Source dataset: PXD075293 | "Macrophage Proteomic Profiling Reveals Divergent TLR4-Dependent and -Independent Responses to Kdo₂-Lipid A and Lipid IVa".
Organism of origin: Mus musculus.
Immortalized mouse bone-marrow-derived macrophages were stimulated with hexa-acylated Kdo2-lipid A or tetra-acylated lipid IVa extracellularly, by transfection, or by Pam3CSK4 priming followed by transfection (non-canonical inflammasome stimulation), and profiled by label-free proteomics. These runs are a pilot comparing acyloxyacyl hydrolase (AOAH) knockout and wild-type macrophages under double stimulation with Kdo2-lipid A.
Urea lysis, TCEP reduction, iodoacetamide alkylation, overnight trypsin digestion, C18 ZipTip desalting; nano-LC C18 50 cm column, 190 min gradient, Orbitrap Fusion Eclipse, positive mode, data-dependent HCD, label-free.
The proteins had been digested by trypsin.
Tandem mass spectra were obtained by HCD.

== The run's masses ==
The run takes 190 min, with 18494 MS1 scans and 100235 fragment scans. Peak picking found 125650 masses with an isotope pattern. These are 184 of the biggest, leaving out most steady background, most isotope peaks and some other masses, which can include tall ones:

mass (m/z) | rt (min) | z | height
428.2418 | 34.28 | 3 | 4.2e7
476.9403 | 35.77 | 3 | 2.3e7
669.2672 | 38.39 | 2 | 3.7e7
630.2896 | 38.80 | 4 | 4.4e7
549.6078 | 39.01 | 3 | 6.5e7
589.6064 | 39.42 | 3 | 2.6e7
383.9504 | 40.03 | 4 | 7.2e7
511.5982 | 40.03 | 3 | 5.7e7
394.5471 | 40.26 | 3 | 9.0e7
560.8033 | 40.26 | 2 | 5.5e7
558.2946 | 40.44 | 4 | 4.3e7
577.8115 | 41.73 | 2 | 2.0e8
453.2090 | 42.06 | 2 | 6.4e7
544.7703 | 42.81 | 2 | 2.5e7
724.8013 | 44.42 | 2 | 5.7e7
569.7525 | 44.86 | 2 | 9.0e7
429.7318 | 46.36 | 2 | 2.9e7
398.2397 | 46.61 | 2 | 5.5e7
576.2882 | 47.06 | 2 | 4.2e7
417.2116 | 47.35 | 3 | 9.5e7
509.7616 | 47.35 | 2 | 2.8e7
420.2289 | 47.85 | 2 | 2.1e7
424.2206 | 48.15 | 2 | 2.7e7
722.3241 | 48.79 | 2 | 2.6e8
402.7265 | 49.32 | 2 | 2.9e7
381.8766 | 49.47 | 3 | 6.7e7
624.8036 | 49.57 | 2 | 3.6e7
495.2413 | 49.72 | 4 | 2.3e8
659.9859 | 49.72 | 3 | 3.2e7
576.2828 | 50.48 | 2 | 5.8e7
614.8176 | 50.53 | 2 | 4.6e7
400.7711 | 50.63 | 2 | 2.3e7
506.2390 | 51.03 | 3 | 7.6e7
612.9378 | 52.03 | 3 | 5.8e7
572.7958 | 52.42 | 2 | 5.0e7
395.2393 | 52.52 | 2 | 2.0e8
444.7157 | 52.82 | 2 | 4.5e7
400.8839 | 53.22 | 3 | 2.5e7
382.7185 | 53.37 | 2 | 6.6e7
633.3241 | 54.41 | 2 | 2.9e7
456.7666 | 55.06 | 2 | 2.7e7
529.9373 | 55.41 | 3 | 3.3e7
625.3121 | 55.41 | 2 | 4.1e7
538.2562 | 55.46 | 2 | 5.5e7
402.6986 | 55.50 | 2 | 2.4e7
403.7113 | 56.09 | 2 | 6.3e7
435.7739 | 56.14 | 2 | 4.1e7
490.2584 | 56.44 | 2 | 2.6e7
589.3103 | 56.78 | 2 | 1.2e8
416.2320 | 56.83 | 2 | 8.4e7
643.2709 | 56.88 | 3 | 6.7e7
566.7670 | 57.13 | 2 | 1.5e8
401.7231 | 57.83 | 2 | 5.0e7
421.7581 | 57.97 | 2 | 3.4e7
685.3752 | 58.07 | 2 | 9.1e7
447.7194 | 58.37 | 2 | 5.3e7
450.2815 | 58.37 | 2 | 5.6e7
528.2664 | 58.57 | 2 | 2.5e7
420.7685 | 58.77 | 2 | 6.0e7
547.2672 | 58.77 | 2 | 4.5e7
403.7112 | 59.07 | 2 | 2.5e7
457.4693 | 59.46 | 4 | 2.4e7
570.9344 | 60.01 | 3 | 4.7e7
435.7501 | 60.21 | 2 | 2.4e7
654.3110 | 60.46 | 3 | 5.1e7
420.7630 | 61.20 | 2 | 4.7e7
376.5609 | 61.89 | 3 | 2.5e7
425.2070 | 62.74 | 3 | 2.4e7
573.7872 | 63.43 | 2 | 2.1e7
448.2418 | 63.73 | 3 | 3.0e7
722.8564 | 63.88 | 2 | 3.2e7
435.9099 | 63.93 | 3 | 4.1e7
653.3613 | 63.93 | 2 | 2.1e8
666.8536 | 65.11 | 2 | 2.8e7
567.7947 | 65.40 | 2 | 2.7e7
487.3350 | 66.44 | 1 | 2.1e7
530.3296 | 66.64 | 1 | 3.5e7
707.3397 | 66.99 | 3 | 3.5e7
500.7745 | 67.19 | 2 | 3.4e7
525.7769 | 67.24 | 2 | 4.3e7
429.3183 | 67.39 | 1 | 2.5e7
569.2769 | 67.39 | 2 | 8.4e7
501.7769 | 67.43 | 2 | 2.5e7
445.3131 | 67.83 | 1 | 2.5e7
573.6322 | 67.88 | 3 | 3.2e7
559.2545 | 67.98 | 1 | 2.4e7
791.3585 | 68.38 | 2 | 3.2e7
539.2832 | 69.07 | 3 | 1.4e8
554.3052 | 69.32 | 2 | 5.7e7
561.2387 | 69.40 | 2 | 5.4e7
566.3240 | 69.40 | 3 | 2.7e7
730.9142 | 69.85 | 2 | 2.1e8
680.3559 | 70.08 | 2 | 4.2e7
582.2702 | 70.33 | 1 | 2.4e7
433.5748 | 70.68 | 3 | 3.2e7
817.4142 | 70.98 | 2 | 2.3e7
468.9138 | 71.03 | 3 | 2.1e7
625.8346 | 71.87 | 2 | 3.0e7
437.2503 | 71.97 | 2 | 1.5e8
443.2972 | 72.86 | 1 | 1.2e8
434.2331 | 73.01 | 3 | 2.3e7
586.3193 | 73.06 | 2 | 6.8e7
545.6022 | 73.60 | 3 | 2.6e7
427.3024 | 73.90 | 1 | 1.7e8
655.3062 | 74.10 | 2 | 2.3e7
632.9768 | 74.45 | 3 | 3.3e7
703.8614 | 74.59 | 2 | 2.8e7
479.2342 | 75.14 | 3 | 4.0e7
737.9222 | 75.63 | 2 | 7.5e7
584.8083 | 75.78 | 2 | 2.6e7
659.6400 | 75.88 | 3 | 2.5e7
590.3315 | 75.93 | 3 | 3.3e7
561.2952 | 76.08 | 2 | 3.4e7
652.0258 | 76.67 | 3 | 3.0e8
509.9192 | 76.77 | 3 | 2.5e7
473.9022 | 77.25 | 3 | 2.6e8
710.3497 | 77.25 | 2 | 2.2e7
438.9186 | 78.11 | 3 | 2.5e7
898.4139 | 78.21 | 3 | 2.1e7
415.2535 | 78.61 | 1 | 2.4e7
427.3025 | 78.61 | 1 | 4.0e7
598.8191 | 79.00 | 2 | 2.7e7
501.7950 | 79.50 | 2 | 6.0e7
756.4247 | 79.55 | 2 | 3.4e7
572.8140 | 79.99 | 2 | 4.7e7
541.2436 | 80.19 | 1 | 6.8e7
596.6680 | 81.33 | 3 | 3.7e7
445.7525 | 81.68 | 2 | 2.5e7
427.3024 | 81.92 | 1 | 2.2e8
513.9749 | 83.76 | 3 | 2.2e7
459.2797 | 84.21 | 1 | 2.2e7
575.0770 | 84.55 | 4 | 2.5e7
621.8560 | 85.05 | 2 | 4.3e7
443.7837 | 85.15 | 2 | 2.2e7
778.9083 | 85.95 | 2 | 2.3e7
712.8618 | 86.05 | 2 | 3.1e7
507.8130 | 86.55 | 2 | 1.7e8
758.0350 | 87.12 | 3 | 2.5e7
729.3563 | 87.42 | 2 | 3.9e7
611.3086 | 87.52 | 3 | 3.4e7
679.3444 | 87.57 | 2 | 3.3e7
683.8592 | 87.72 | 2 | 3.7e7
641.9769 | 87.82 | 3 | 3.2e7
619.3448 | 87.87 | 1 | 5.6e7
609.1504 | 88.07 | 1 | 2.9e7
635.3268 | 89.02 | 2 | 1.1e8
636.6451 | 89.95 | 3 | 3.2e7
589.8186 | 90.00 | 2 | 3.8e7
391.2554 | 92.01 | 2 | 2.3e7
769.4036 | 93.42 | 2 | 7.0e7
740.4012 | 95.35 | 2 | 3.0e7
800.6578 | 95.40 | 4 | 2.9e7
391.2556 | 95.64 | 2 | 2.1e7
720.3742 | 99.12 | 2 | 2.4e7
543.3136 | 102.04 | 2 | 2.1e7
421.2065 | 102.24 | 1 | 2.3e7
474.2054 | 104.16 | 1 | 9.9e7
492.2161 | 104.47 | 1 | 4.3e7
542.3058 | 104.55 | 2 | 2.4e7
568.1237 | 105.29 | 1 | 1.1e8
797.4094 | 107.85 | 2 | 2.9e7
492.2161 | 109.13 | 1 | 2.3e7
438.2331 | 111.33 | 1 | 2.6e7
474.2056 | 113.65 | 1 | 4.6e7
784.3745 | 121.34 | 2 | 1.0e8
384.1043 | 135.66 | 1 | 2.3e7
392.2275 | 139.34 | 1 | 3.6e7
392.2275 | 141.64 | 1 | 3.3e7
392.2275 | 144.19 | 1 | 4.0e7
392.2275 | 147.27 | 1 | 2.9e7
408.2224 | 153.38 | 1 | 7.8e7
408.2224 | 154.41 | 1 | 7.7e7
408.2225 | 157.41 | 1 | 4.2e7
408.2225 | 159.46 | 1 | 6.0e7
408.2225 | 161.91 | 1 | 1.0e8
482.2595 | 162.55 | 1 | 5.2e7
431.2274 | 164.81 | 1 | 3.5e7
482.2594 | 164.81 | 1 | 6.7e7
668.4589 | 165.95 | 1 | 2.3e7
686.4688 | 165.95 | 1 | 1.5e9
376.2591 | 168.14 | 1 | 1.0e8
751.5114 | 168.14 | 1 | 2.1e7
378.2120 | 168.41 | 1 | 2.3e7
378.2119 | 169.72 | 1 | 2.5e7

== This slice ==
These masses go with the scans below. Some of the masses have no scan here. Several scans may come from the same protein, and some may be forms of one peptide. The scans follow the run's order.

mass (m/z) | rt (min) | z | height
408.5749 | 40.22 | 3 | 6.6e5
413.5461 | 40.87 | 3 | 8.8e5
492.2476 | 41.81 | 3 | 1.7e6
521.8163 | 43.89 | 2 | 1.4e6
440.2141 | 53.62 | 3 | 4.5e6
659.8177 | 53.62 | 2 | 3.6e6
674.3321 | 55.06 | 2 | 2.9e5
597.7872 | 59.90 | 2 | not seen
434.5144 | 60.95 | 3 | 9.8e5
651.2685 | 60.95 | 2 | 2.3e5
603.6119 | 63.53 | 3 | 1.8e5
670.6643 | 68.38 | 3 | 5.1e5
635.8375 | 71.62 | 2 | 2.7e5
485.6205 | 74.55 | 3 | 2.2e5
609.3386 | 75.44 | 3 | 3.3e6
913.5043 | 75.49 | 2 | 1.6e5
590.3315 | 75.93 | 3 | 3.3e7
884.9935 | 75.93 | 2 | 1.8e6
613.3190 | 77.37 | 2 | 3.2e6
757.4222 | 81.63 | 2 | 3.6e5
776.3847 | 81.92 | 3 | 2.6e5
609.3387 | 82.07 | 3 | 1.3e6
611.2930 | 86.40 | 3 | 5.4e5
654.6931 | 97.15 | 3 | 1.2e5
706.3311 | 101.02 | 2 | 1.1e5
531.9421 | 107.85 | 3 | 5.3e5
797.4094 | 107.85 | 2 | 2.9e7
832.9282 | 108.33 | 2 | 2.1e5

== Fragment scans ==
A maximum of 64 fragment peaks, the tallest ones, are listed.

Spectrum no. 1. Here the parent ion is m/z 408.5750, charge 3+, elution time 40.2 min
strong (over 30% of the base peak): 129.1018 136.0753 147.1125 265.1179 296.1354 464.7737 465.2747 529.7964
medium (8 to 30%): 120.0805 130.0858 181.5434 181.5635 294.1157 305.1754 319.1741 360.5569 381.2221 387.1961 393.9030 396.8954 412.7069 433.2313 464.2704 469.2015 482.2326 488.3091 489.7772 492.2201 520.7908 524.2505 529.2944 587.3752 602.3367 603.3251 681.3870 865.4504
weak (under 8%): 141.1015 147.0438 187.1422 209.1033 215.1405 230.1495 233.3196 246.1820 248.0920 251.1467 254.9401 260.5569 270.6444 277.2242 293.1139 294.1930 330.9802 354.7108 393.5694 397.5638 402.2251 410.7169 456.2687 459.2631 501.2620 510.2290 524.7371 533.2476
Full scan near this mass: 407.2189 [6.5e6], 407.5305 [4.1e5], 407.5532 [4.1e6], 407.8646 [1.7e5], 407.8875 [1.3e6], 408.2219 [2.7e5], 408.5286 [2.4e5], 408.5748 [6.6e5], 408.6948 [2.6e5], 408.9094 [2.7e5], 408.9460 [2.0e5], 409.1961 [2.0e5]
Likeliest peptide: GSHGK[+57.0215]IVELVK
Match confidence: very low
Also possible: GSH[+57.0215]GKIVELVK (very low)
These differ only in where the modification sits.
Marked peaks (top candidate):
y1: 147.1125
y2: 246.1820
y4: 488.3091
y5: 587.3752
y5^2: 294.1930
y9^3: 360.5569
b5: 524.2505
b6^2: 319.1741
b8: 865.4504
b8^2: 433.2313
b9^2: 489.7772
y1-H2O: 129.1018
y1-NH3: 130.0858

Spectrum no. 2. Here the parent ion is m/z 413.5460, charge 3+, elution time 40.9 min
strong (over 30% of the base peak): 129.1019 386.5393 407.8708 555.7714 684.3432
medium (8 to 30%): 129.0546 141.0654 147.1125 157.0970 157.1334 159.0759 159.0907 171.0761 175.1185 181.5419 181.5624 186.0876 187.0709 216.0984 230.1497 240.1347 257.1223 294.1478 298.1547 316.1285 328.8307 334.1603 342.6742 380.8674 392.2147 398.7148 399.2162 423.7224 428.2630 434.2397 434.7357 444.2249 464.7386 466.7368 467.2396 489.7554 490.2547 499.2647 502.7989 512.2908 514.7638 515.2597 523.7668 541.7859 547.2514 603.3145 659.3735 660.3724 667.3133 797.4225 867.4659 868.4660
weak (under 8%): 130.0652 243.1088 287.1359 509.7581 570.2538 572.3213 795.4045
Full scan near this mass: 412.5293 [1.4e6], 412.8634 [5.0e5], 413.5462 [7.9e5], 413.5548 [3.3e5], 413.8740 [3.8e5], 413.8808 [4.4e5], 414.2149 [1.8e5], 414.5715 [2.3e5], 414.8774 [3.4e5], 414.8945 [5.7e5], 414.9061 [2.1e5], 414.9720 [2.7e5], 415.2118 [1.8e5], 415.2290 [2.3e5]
Likeliest peptide: KWEKPFEM[+15.9949]K
Match confidence: high
Also possible: none close
Marked peaks:
y1: 147.1125
y2: 294.1478
y4: 570.2538
y5: 667.3133
y5^2: 334.1603
y6: 795.4045
y8^2: 555.7714
b3: 444.2249
b4: 572.3213
y1-H2O: 129.1019
y2-CH4SO: 230.1497
y5-CH4SO: 603.3145
y8-CH4SO^2: 523.7668
y8-NH3^2: 547.2514
b2-NH3: 298.1547
b7-NH3^2: 464.7386
precursor-CH4SO^3: 392.2147
precursor-NH3^3: 407.8708
W immonium: 159.0907

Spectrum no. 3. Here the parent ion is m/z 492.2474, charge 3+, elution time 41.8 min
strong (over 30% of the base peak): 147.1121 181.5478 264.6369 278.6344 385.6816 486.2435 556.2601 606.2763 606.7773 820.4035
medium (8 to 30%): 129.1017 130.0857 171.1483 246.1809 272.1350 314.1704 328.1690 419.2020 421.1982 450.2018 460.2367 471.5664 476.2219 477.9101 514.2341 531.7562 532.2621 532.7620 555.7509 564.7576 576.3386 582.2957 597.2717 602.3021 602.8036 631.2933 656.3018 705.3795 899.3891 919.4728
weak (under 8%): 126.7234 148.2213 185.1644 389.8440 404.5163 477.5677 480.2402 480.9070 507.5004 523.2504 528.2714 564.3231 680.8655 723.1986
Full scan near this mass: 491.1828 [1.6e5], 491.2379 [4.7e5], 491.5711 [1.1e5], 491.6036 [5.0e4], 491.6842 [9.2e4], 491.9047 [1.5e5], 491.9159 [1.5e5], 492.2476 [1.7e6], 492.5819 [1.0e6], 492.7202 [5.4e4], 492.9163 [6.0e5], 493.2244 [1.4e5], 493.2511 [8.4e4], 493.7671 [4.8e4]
Likeliest peptide: RDFHVDEQTTVK
Match confidence: high
Also possible: none close
Marked peaks:
y1: 147.1121
y2: 246.1809
y5: 576.3386
y6: 705.3795
y7: 820.4035
y8: 919.4728
y8^2: 460.2367
y10^2: 602.3021
b2: 272.1350
b3: 419.2020
b4: 556.2601
b4^2: 278.6344
b5^2: 328.1690
b6^2: 385.6816
b7: 899.3891
b7^2: 450.2018
b8^2: 514.2341
b9^2: 564.7576
y1-H2O: 129.1017
y1-NH3: 130.0857
b9-H2O^2: 555.7509
b10-H2O^2: 606.2763
b10-NH3^2: 606.7773
b11-NH3^2: 656.3018
precursor-H2O^3: 486.2435
y10^2 iso1: 602.8036

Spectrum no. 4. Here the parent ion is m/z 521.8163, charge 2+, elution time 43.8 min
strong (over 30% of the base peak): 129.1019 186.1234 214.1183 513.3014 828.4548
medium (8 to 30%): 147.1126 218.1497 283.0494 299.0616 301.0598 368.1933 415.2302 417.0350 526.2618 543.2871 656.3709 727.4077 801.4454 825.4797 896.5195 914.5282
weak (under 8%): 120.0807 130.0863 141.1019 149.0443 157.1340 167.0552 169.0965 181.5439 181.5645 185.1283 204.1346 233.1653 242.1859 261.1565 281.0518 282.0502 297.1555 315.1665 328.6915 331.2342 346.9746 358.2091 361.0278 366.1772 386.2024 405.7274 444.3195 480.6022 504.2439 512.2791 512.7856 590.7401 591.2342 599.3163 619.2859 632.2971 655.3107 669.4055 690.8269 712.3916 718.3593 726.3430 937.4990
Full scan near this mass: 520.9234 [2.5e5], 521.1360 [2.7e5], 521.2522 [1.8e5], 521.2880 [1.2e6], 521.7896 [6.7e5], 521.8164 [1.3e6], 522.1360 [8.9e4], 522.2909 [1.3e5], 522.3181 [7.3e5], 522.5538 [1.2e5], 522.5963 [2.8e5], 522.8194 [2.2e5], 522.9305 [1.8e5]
Likeliest peptide: KLNNELLAK
Match confidence: high
Also possible: none close
Marked peaks:
y1: 147.1126
y2: 218.1497
y3: 331.2342
y4: 444.3195
y7: 801.4454
y8: 914.5282
b2: 242.1859
b5: 599.3163
b6: 712.3916
b7: 825.4797
b8: 896.5195
y1-H2O: 129.1019
y1-NH3: 130.0863
precursor-NH3^2: 513.3014

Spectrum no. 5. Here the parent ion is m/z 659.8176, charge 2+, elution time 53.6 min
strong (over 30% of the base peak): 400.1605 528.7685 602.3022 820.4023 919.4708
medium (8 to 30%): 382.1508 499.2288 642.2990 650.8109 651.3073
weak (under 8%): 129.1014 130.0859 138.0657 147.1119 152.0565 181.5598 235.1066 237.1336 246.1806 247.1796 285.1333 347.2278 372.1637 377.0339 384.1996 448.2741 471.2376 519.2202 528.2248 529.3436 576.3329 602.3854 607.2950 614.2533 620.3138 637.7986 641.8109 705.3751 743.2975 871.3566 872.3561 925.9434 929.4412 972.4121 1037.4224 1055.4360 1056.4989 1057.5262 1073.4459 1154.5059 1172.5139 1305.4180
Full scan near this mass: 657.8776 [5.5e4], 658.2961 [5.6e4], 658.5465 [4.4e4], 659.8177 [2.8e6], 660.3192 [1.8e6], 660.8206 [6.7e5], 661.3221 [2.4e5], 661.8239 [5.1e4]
Against scan 3, the neutral mass is about 156.10 Da lighter. Recurring here: scan 3's y1, y2, y5, y6, y7, y8 and y10^2. Moved by the same mass: that scan's b4 to 400.1605 (b3 here), b7 to 743.2975 (b6 here).
Likeliest peptide: DFHVDEQTTVK
Match confidence: high
Also possible: none close
Marked peaks:
y1: 147.1119
y2: 246.1806
y3: 347.2278
y4: 448.2741
y5: 576.3329
y6: 705.3751
y7: 820.4023
y8: 919.4708
y9^2: 528.7685
y10^2: 602.3022
b3: 400.1605
b4: 499.2288
b5: 614.2533
b6: 743.2975
b7: 871.3566
b8: 972.4121
b9: 1073.4459
b10: 1172.5139
y1-H2O: 129.1014
y1-NH3: 130.0859
b3-H2O: 382.1508
b9-H2O: 1055.4360
b9-H2O^2: 528.2248
b10-H2O: 1154.5059
a2: 235.1066
a3: 372.1637
precursor-H2O^2: 650.8109
precursor-NH3^2: 651.3073
int(HV): 237.1336
int(FH): 285.1333
int(FHV): 384.1996

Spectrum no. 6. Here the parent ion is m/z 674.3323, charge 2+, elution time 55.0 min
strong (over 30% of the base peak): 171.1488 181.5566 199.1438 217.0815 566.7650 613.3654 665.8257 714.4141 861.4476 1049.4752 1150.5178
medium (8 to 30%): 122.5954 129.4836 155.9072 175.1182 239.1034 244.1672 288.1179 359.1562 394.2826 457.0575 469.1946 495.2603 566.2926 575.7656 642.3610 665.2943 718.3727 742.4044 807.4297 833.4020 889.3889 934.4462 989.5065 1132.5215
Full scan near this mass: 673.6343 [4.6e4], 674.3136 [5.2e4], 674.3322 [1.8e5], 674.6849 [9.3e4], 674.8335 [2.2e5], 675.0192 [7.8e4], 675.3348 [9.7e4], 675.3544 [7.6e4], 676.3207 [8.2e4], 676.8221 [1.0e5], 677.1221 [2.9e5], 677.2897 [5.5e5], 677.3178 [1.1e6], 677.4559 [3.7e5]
Likeliest peptide: SEAAQM[+15.9949]TPEVLR
Match confidence: high
Also possible: none close
Marked peaks:
y1: 175.1182
y5: 613.3654
y6: 714.4141
y7: 861.4476
y8: 989.5065
y8^2: 495.2603
y10^2: 566.2926
b2: 217.0815
b3: 288.1179
b4: 359.1562
precursor-NH3^2: 665.8257
Likely co-fragmented peptide: VVTDTDETELAR, charge 2, m/z 674.83; its peaks: b2 199.1438, y6 718.3727, y7 833.4020, y8 934.4462, y9 1049.4752, y10 1150.5178

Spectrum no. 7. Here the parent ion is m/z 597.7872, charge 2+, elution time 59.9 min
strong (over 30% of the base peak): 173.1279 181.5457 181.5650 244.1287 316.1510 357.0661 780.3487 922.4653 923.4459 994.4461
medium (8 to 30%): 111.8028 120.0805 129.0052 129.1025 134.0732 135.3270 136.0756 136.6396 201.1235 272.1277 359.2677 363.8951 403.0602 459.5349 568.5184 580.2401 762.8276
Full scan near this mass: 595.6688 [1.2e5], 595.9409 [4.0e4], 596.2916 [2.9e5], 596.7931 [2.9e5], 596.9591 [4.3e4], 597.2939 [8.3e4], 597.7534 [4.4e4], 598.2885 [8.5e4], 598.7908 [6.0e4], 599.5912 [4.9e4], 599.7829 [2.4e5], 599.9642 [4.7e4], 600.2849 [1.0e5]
Likeliest peptide: SIDVETEVM[+15.9949]R
Match confidence: fairly high
Also possible: none close
Marked peaks:
y6: 780.3487
y8: 994.4461
b2: 201.1235
b3: 316.1510
a2: 173.1279

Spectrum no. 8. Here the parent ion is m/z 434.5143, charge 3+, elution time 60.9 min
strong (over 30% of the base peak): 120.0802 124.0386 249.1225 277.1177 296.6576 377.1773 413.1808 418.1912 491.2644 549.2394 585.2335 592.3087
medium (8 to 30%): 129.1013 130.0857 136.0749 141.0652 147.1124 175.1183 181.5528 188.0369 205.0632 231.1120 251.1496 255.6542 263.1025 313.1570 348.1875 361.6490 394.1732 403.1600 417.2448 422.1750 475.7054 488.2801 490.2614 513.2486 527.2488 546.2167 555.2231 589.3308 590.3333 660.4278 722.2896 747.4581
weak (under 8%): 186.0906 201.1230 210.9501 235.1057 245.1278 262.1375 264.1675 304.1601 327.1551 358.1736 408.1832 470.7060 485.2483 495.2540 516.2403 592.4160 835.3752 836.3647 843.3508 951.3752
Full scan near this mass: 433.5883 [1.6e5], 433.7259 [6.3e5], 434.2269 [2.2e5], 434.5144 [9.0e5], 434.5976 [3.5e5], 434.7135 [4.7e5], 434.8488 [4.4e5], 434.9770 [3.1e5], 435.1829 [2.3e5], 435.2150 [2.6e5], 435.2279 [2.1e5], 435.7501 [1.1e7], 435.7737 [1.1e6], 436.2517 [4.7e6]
Likeliest peptide: GM[+15.9949]FDLHYC[+57.0215]DK
Match confidence: high
Also possible: none close
Marked peaks:
y1: 147.1124
y2: 262.1375
y3: 422.1750
y4: 585.2335
y5: 722.2896
y5^2: 361.6490
y6: 835.3752
y6^2: 418.1912
y7^2: 475.7054
y8^2: 549.2394
b2: 205.0632
y1-H2O: 129.1013
y1-NH3: 130.0857
b2-CH4SO: 141.0652
b4-CH4SO: 403.1600
b5-CH4SO: 516.2403
precursor-CH4SO^3: 413.1808
int(FDLH): 513.2486
F immonium: 120.0802
Y immonium: 136.0749

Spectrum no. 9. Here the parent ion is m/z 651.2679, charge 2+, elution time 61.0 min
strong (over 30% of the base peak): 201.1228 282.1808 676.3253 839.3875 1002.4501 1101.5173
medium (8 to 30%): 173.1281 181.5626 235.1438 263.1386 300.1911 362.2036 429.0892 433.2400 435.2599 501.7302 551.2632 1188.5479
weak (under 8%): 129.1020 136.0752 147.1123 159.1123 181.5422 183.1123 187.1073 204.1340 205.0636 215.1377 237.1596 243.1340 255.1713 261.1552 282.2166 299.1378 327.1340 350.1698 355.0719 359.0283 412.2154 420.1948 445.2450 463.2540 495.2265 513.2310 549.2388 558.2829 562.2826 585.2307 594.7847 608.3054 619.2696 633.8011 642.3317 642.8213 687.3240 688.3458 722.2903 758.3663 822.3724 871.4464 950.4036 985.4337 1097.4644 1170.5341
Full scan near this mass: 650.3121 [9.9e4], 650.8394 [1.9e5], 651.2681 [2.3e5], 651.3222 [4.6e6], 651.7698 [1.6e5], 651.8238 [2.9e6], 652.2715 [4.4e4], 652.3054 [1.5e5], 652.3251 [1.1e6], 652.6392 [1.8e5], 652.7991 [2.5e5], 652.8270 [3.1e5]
The same neutral mass as scan 8, in a different charge state and at about the same time. Shared peaks include scan 8's b2, y1, y4, y5 and y8^2.
Likeliest peptide: GM[+15.9949]FDLHYC[+57.0215]DK
Match confidence: low
Also possible: none close
Marked peaks:
y1: 147.1123
y4: 585.2307
y5: 722.2903
y7: 950.4036
y8: 1097.4644
y8^2: 549.2388
b2: 205.0636
y1-H2O: 129.1020
precursor-CH4SO^2: 619.2696
Y immonium: 136.0752

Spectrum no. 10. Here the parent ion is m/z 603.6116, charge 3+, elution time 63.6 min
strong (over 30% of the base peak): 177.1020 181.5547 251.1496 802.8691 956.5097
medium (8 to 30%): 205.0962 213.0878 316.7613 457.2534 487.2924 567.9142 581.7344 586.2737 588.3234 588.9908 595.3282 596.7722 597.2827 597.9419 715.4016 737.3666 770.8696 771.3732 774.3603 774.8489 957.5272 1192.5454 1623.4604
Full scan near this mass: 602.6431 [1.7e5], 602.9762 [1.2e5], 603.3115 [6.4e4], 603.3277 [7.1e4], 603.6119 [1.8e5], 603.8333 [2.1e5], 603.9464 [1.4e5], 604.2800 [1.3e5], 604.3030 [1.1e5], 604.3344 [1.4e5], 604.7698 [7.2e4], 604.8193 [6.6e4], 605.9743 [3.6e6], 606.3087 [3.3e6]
Likeliest peptide: GFGFAHPGM[+15.9949]M[+15.9949]QELQAR
Match confidence: fairly high
Also possible: none close
Marked peaks:
y4: 487.2924
y10: 1192.5454
y10^2: 596.7722
y13^2: 774.3603
y14^2: 802.8691
b2: 205.0962
y14-CH4SO^2: 770.8696
a2: 177.1020
precursor-NH3^3: 597.9419
y14-CH4SO^2 iso1: 771.3732

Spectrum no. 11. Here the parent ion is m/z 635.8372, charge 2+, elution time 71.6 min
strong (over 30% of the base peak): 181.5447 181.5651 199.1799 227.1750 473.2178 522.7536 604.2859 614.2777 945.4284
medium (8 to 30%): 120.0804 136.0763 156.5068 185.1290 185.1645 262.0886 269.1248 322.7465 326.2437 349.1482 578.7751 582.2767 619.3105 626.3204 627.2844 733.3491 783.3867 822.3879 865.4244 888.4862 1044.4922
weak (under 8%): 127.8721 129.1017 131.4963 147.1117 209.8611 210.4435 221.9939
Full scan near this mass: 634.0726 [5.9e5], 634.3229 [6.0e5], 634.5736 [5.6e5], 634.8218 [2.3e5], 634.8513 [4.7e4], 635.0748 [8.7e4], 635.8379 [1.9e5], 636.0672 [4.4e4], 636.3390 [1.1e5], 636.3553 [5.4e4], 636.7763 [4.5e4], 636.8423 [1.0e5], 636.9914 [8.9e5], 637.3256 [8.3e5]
Likeliest peptide: LIVPDNPPYDK
Match confidence: high
Also possible: none close
Marked peaks:
y1: 147.1117
y5: 619.3105
y6: 733.3491
y8: 945.4284
y8^2: 473.2178
y9: 1044.4922
y9^2: 522.7536
b2: 227.1750
b3: 326.2437
y1-H2O: 129.1017
a2: 199.1799
Y immonium: 136.0763

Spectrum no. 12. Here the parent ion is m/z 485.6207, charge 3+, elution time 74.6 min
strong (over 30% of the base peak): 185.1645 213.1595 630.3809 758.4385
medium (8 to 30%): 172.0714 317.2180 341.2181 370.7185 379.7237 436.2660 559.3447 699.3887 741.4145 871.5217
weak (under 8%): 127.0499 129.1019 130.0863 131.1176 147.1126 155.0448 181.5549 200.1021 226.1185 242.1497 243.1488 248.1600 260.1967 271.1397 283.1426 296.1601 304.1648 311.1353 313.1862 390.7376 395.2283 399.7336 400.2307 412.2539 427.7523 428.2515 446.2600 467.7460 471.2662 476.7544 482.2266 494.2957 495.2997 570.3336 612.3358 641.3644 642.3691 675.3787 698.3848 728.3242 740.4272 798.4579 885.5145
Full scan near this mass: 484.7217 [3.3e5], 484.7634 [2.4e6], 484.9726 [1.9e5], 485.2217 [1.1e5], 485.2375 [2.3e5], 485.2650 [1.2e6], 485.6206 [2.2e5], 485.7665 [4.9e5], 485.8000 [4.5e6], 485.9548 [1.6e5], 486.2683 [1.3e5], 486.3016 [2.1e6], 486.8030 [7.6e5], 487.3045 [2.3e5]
Likeliest peptide: ELHPVVPLVAPQR
Match confidence: fairly high
Also possible: none close
Marked peaks:
y3: 400.2307
y4: 471.2662
y5: 570.3336
y7^2: 390.7376
b6: 675.3787
b8: 885.5145
Likely co-fragmented peptide: VLQALEGLK, charge 2, m/z 485.80; its peaks: y1 147.1126, b2 213.1595, y2 260.1967, y3 317.2180, b3 341.2181, b4 412.2539, y4 446.2600, y5 559.3447, y6 630.3809, y7 758.4385, y8 871.5217

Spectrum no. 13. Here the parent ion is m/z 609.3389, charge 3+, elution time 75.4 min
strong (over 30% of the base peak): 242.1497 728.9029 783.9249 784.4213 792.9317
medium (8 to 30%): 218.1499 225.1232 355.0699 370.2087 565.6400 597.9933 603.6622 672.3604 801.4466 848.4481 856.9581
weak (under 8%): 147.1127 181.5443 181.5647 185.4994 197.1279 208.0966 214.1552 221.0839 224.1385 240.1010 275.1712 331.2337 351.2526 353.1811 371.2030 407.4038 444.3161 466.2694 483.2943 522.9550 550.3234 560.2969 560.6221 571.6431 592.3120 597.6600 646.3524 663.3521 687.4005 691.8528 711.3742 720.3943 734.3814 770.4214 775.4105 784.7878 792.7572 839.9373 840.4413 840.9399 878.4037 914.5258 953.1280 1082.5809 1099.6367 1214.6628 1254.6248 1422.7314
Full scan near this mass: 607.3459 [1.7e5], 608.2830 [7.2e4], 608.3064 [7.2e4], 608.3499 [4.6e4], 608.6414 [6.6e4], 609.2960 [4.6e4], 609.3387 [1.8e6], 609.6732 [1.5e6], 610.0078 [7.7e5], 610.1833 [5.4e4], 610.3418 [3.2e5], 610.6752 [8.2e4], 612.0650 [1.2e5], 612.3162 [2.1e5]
Compared with scan 4, the neutral mass is about 783.38 Da heavier. Shared peaks include that scan's y1, y2, y3, y4, y7 and y8.
Likeliest peptide: LQQLEDK[+57.0215]LNNELLAK
Match confidence: fairly high
Also possible: none close
Marked peaks:
y1: 147.1127
y2: 218.1499
y3: 331.2337
y4: 444.3161
y6: 687.4005
y7: 801.4466
y8: 914.5258
y9: 1099.6367
y9^2: 550.3234
y10: 1214.6628
y11^2: 672.3604
y12^2: 728.9029
y13^2: 792.9317
y14^2: 856.9581
y14^3: 571.6431
b2: 242.1497
b3: 370.2087
b4: 483.2943
b11^2: 691.8528
b14^2: 840.4413
y7-NH3: 784.4213
y11-H2O^2: 663.3521
y12-NH3^2: 720.3943
y13-H2O^2: 783.9249
y14-NH3^2: 848.4481
b2-H2O: 224.1385
b2-NH3: 225.1232
b3-NH3: 353.1811
b4-NH3: 466.2694
a2: 214.1552
precursor-NH3^3: 603.6622
b14^2 iso1: 840.9399

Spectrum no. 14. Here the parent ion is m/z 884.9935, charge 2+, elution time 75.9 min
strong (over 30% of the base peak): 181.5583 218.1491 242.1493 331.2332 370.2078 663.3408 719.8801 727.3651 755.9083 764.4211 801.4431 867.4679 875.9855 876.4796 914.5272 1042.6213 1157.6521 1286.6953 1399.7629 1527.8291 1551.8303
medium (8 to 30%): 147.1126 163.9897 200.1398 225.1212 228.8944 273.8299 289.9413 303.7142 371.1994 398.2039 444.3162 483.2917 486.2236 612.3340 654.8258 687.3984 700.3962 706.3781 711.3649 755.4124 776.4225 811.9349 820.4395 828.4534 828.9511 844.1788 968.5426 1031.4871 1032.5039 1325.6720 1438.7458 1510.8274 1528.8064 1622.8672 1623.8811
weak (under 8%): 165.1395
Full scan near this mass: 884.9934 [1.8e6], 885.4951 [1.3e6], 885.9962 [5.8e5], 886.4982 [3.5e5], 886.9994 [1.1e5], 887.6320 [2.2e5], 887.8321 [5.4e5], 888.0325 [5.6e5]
Against scan 13, the neutral mass is about 57.02 Da lighter. Shared peaks include that scan's b4, y1, y2, y3, y4, y6, y7 and y8. Shifted by that mass, divided by the ion's charge: scan 13's b11^2 to 663.3408, b14^2 to 811.9349, y9 to 1042.6213, y10 to 1157.6521, y12^2 to 700.3962.
Likeliest peptide: LQQLEDKLNNELLAK
Match confidence: high
Also possible: none close
Marked peaks:
y1: 147.1126
y2: 218.1491
y3: 331.2332
y4: 444.3162
y6: 687.3984
y7: 801.4431
y8: 914.5272
y9: 1042.6213
y10: 1157.6521
y11: 1286.6953
y12: 1399.7629
y12^2: 700.3962
y13: 1527.8291
y13^2: 764.4211
y14^2: 828.4534
b2: 242.1493
b3: 370.2078
b4: 483.2917
b5: 612.3340
b6: 727.3651
b8: 968.5426
b11: 1325.6720
b11^2: 663.3408
b12: 1438.7458
b12^2: 719.8801
b13: 1551.8303
b13^2: 776.4225
b14: 1622.8672
b14^2: 811.9349
y2-H2O: 200.1398
y13-NH3: 1510.8274
y13-H2O^2: 755.4124
y13-NH3^2: 755.9083
b2-NH3: 225.1212
b11-NH3^2: 654.8258
b12-NH3^2: 711.3649
precursor-H2O^2: 875.9855
precursor-NH3^2: 876.4796
y14^2 iso1: 828.9511
b14 iso1: 1623.8811

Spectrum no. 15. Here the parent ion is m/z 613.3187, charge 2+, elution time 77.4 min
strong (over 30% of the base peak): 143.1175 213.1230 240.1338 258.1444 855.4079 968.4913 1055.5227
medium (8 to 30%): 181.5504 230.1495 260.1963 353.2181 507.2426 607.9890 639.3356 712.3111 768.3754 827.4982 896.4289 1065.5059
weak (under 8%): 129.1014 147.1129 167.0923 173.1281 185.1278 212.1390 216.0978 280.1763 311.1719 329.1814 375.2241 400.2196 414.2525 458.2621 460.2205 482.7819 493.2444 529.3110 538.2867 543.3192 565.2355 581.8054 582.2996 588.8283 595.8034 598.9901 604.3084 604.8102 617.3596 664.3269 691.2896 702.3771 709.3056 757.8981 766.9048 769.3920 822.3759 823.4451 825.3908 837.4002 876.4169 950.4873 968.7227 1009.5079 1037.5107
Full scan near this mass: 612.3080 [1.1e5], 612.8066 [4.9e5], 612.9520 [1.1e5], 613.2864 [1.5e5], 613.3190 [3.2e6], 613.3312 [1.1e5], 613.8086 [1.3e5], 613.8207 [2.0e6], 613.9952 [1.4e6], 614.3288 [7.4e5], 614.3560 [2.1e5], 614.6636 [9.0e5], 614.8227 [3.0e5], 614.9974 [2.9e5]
Likeliest peptide: [+57.0215]-LSISETYDLK
Match confidence: medium
Also possible: none close
Marked peaks:
y1: 147.1129
y2: 260.1963
y3: 375.2241
y4: 538.2867
y5: 639.3356
y6: 768.3754
y7: 855.4079
y8: 968.4913
y9: 1055.5227
b2: 258.1444
b4: 458.2621
y1-H2O: 129.1014
y7-H2O: 837.4002
y8-H2O: 950.4873
y9-H2O: 1037.5107
b2-H2O: 240.1338
b3-H2O: 353.2181
a1: 143.1175
a2: 230.1495
precursor-H2O^2: 604.3084
precursor-NH3^2: 604.8102

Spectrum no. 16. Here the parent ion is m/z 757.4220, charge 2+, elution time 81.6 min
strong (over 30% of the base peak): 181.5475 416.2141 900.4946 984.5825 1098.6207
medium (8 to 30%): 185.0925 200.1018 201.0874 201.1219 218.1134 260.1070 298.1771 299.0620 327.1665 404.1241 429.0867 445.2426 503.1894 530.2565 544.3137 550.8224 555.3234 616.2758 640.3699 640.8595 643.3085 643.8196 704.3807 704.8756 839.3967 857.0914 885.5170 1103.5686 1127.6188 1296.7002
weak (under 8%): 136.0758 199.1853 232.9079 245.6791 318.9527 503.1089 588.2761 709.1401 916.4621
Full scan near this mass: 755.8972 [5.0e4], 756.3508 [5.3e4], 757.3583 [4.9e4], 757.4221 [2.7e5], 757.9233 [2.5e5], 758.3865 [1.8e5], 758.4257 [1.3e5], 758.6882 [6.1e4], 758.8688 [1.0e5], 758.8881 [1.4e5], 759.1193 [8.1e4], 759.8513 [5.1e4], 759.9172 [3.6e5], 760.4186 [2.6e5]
Likeliest peptide: SPLFVGK[+57.0215]VVNPTQA
Match confidence: medium
Also possible: none close
Marked peaks:
y2: 218.1134
y4: 416.2141
y5: 530.2565
b2: 185.0925
b3: 298.1771
b4: 445.2426
b5: 544.3137
b8: 885.5170
b9: 984.5825
b10: 1098.6207
y2-H2O: 200.1018
y2-NH3: 201.0874
b13-NH3^2: 704.3807
int(PTQ): 327.1665

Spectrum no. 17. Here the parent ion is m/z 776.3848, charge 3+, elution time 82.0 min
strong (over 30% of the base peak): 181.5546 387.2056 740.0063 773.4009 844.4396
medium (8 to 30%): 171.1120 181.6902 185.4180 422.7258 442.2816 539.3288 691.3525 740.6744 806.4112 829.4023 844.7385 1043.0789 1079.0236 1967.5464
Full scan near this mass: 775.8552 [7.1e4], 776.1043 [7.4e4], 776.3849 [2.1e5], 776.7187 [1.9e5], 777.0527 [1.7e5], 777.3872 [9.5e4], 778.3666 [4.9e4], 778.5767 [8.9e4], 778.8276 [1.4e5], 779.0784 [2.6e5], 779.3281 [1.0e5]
Likeliest peptide: AVDTEEGPKWEAGLAPETELGK
Match confidence: low
Also possible: none close
Marked peaks:
y7: 773.4009
y7^2: 387.2056
y8: 844.4396
y8^2: 422.7258
y20^2: 1079.0236
b2: 171.1120

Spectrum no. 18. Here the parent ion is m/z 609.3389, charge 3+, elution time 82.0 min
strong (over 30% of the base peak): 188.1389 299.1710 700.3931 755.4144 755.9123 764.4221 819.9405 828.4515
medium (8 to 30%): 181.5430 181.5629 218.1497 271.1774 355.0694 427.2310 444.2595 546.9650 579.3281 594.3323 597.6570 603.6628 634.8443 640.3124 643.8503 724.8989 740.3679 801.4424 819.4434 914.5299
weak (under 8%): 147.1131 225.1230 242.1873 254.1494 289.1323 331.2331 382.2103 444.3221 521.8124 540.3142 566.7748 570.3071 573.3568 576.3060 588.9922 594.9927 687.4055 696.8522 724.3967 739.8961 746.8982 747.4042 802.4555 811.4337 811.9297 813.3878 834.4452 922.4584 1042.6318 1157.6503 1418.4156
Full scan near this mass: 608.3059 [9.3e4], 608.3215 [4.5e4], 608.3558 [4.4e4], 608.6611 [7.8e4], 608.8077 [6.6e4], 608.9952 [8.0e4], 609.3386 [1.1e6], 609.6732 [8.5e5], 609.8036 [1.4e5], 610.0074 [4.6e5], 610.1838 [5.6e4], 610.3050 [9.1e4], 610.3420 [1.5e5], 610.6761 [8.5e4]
The same precursor as scan 13, but 7 min later. A modification may sit on another residue here, which would move the fragments between the two sites. Shared peaks include scan 13's y1, y2, y3, y4, y6, y7 and y8.
Likeliest peptide: [+57.0215]-LQQLEDKLNNELLAK
Match confidence: fairly high
Also possible: none close
Marked peaks:
y1: 147.1131
y2: 218.1497
y3: 331.2331
y4: 444.3221
y5: 573.3568
y6: 687.4055
y7: 801.4424
y8: 914.5299
y9: 1042.6318
y9^2: 521.8124
y10: 1157.6503
y10^2: 579.3281
y11^2: 643.8503
y12^2: 700.3931
y13^2: 764.4221
y14^2: 828.4515
b2: 299.1710
b3: 427.2310
b4: 540.3142
b9^2: 570.3071
y11-H2O^2: 634.8443
y13-H2O^2: 755.4144
y13-NH3^2: 755.9123
y14-H2O^2: 819.4434
y14-NH3^2: 819.9405
a2: 271.1774
precursor-NH3^3: 603.6628
int(KL): 242.1873

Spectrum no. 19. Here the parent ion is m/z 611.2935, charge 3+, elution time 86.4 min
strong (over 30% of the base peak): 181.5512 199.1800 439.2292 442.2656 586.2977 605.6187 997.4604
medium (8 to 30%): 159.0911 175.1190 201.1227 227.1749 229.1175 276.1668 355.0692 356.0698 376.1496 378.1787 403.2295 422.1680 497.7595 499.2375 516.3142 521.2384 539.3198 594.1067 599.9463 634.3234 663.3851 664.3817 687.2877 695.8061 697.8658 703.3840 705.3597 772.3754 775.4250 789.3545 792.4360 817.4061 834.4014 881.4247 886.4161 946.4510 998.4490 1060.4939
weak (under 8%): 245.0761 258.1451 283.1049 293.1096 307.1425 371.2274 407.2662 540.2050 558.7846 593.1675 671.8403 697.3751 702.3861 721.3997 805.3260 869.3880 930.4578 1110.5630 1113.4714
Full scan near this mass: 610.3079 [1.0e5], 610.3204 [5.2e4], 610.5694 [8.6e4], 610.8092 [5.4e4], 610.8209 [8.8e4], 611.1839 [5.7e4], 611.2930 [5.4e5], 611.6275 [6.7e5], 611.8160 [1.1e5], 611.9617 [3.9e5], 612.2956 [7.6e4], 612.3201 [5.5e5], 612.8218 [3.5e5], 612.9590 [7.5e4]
Likeliest peptide: KELAPYDENWFYTR
Match confidence: high
Also possible: none close
Marked peaks:
y1: 175.1190
y2: 276.1668
y3: 439.2292
y4: 586.2977
y5: 772.3754
y6: 886.4161
y10^2: 695.8061
b2: 258.1451
b3: 371.2274
b4: 442.2656
b5: 539.3198
b6: 702.3861
b7: 817.4061
b8: 946.4510
b9: 1060.4939
y5-NH3^2: 378.1787
y6-NH3: 869.3880
y7-H2O: 997.4604
y8-NH3: 1113.4714
y10-NH3^2: 687.2877
precursor-NH3^3: 605.6187
int(DE): 245.0761
int(PYD): 376.1496
W immonium: 159.0911

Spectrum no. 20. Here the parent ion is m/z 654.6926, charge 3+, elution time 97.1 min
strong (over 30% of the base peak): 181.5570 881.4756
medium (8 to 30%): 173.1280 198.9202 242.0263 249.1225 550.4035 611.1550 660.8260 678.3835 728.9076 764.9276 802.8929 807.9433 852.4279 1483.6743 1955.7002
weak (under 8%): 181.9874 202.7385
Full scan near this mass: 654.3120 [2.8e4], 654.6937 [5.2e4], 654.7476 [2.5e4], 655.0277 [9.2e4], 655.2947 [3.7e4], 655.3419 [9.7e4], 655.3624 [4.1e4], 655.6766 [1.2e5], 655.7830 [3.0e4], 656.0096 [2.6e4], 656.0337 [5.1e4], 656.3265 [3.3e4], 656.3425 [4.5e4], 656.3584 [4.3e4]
Likeliest peptide: SLFSATPLTTDDGVLLRR
Match confidence: low
Also possible: none close
Marked peaks:
y12^2: 678.3835
y13^2: 728.9076
y15^2: 807.9433
y16^2: 881.4756
a2: 173.1280

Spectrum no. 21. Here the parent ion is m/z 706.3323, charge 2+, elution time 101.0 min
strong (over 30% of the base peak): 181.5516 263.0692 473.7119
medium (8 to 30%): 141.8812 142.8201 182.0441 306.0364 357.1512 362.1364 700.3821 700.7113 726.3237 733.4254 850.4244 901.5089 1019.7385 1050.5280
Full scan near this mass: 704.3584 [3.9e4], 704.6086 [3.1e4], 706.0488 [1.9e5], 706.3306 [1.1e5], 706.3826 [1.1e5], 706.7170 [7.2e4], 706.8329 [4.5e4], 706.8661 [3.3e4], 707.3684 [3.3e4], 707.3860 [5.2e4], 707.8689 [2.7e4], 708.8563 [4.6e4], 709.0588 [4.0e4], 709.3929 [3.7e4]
Likeliest peptide: DM[+15.9949]VAEIEWFGAK
Match confidence: low
Also possible: none close
Marked peaks:
y9: 1050.5280
b2: 263.0692
b3: 362.1364

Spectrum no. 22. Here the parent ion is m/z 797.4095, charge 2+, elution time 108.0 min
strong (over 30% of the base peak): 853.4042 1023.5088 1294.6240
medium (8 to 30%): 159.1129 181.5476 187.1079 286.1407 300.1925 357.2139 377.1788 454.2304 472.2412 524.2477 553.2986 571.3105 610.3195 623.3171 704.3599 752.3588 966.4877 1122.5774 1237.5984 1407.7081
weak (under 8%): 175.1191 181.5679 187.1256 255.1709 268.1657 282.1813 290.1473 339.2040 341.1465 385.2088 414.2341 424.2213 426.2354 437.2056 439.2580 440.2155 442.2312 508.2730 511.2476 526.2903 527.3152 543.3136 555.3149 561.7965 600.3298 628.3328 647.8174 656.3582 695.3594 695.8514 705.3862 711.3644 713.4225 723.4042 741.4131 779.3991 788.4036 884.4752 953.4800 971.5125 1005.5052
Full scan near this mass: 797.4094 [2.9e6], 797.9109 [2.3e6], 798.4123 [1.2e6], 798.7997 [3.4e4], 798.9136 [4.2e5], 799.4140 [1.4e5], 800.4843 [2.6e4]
Likeliest peptide: SVLGDVGITEVFSDR
Match confidence: high
Also possible: none close
Marked peaks:
y1: 175.1191
y2: 290.1473
y3: 377.1788
y4: 524.2477
y5: 623.3171
y6: 752.3588
y7: 853.4042
y8: 966.4877
y9: 1023.5088
y10: 1122.5774
y10^2: 561.7965
y11: 1237.5984
y12: 1294.6240
y12^2: 647.8174
y13: 1407.7081
y13^2: 704.3599
b2: 187.1079
b3: 300.1925
b4: 357.2139
b5: 472.2412
b6: 571.3105
b7: 628.3328
b8: 741.4131
b10: 971.5125
y9-H2O: 1005.5052
y13-H2O^2: 695.3594
y13-NH3^2: 695.8514
b3-H2O: 282.1813
b4-H2O: 339.2040
b5-H2O: 454.2304
b6-H2O: 553.2986
b7-H2O: 610.3195
b8-H2O: 723.4042
b10-H2O: 953.4800
a2: 159.1129
a6: 543.3136
a8: 713.4225
precursor-H2O^2: 788.4036
int(LGD): 286.1407
int(VLGD): 385.2088

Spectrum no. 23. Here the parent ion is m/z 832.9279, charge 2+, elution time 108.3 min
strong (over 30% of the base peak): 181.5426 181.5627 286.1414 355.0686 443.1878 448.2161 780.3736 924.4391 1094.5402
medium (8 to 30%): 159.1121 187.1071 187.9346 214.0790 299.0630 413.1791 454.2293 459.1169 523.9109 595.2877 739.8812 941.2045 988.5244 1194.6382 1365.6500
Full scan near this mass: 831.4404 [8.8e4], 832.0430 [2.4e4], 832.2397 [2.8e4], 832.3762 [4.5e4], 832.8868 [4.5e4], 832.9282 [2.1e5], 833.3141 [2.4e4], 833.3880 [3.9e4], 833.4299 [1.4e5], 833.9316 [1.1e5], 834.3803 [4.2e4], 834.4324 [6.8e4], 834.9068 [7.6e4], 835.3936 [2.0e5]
Relative to scan 22, this peptide measures about 71.04 Da heavier. The peaks in common include scan 22's b2. Moved by the same mass: that scan's y3 to 448.2161 (y4 here), y4 to 595.2877 (y5 here), y7 to 924.4391 (y8 here), y9 to 1094.5402 (y10 here), y12 to 1365.6500 (y13 here).
Likeliest peptide: SVLGDVGITEVFSDRA
Match confidence: fairly high
Also possible: none close
Marked peaks:
y4: 448.2161
y5: 595.2877
y8: 924.4391
y10: 1094.5402
y13: 1365.6500
y14^2: 739.8812
b2: 187.1071
b5-H2O: 454.2293
a2: 159.1121
int(LGD): 286.1414

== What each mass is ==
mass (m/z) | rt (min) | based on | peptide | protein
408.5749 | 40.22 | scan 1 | GSHGK[+57.0215]IVELVK (only a guess) | SERPINA1 of Bos taurus, a contaminant, if the peptide is right
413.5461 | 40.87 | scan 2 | KWEKPFEM[+15.9949]K | SERPINA1 of Bos taurus, a contaminant
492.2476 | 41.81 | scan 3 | RDFHVDEQTTVK | SERPINA1 of Bos taurus, a contaminant
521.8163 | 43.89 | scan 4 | KLNNELLAK | SERPINA1 of Bos taurus, a contaminant
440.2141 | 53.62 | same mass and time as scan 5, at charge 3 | DFHVDEQTTVK | SERPINA1 of Bos taurus, a contaminant
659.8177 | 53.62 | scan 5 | DFHVDEQTTVK | SERPINA1 of Bos taurus, a contaminant
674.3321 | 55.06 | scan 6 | SEAAQM[+15.9949]TPEVLR | Apobr
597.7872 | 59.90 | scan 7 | SIDVETEVM[+15.9949]R | Arhgap30
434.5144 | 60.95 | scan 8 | GM[+15.9949]FDLHYC[+57.0215]DK | SERPINA1 of Bos taurus, a contaminant
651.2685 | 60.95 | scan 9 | GM[+15.9949]FDLHYC[+57.0215]DK (uncertain) | SERPINA1 of Bos taurus, a contaminant, if the peptide is right
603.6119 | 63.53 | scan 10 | GFGFAHPGM[+15.9949]M[+15.9949]QELQAR | Apobr
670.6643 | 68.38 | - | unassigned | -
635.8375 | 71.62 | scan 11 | LIVPDNPPYDK | Ube2l3
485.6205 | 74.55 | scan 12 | ELHPVVPLVAPQR | Arhgap30
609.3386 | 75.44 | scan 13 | LQQLEDK[+57.0215]LNNELLAK | SERPINA1 of Bos taurus, a contaminant
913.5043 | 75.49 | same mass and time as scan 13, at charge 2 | LQQLEDK[+57.0215]LNNELLAK | SERPINA1 of Bos taurus, a contaminant
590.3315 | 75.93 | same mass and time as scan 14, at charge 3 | LQQLEDKLNNELLAK | SERPINA1 of Bos taurus, a contaminant
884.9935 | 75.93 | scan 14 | LQQLEDKLNNELLAK | SERPINA1 of Bos taurus, a contaminant
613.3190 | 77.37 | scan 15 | [+57.0215]-LSISETYDLK (uncertain) | SERPINA1 of Bos taurus, a contaminant, if the peptide is right
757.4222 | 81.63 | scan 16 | SPLFVGK[+57.0215]VVNPTQA (uncertain) | SERPINA1 of Bos taurus, a contaminant, if the peptide is right
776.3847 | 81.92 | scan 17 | AVDTEEGPKWEAGLAPETELGK (uncertain) | Apobr, if the peptide is right
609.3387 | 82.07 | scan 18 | [+57.0215]-LQQLEDKLNNELLAK | SERPINA1 of Bos taurus, a contaminant
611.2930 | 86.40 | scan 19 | KELAPYDENWFYTR | Rps19
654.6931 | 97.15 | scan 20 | SLFSATPLTTDDGVLLRR (uncertain) | Birc6, if the peptide is right
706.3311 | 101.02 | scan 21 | DM[+15.9949]VAEIEWFGAK (uncertain) | Apobr, if the peptide is right
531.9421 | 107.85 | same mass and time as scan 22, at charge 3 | SVLGDVGITEVFSDR | SERPINA1 of Bos taurus, a contaminant
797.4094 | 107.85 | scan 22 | SVLGDVGITEVFSDR | SERPINA1 of Bos taurus, a contaminant
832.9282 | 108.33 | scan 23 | SVLGDVGITEVFSDRA | SERPINA1 of Bos taurus, a contaminant

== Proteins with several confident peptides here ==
- Scans 2, 3, 4, 5, 8, 13, 14, 18, 22 and 23: 8 peptides of Alpha-1-antiproteinase (SERPINA1, P34955, Bos taurus), a common contaminant. These scans cover residues 215-223, 228-239, 247-256, 282-296 and 323-338 of its 416 residues. Scans 1, 9, 15 and 16 may belong here too.
- Scans 6 and 10: 2 peptides of Apolipoprotein B receptor (Apobr, Q8VBT6). These scans cover residues 434-445 and 920-935 of its 942 residues. Scans 17 and 21 may belong here too.
- Scans 7 and 12: 2 peptides of Rho GTPase-activating protein 30 (Arhgap30, Q640N3). These scans cover residues 842-851 and 1072-1084 of its 1101 residues.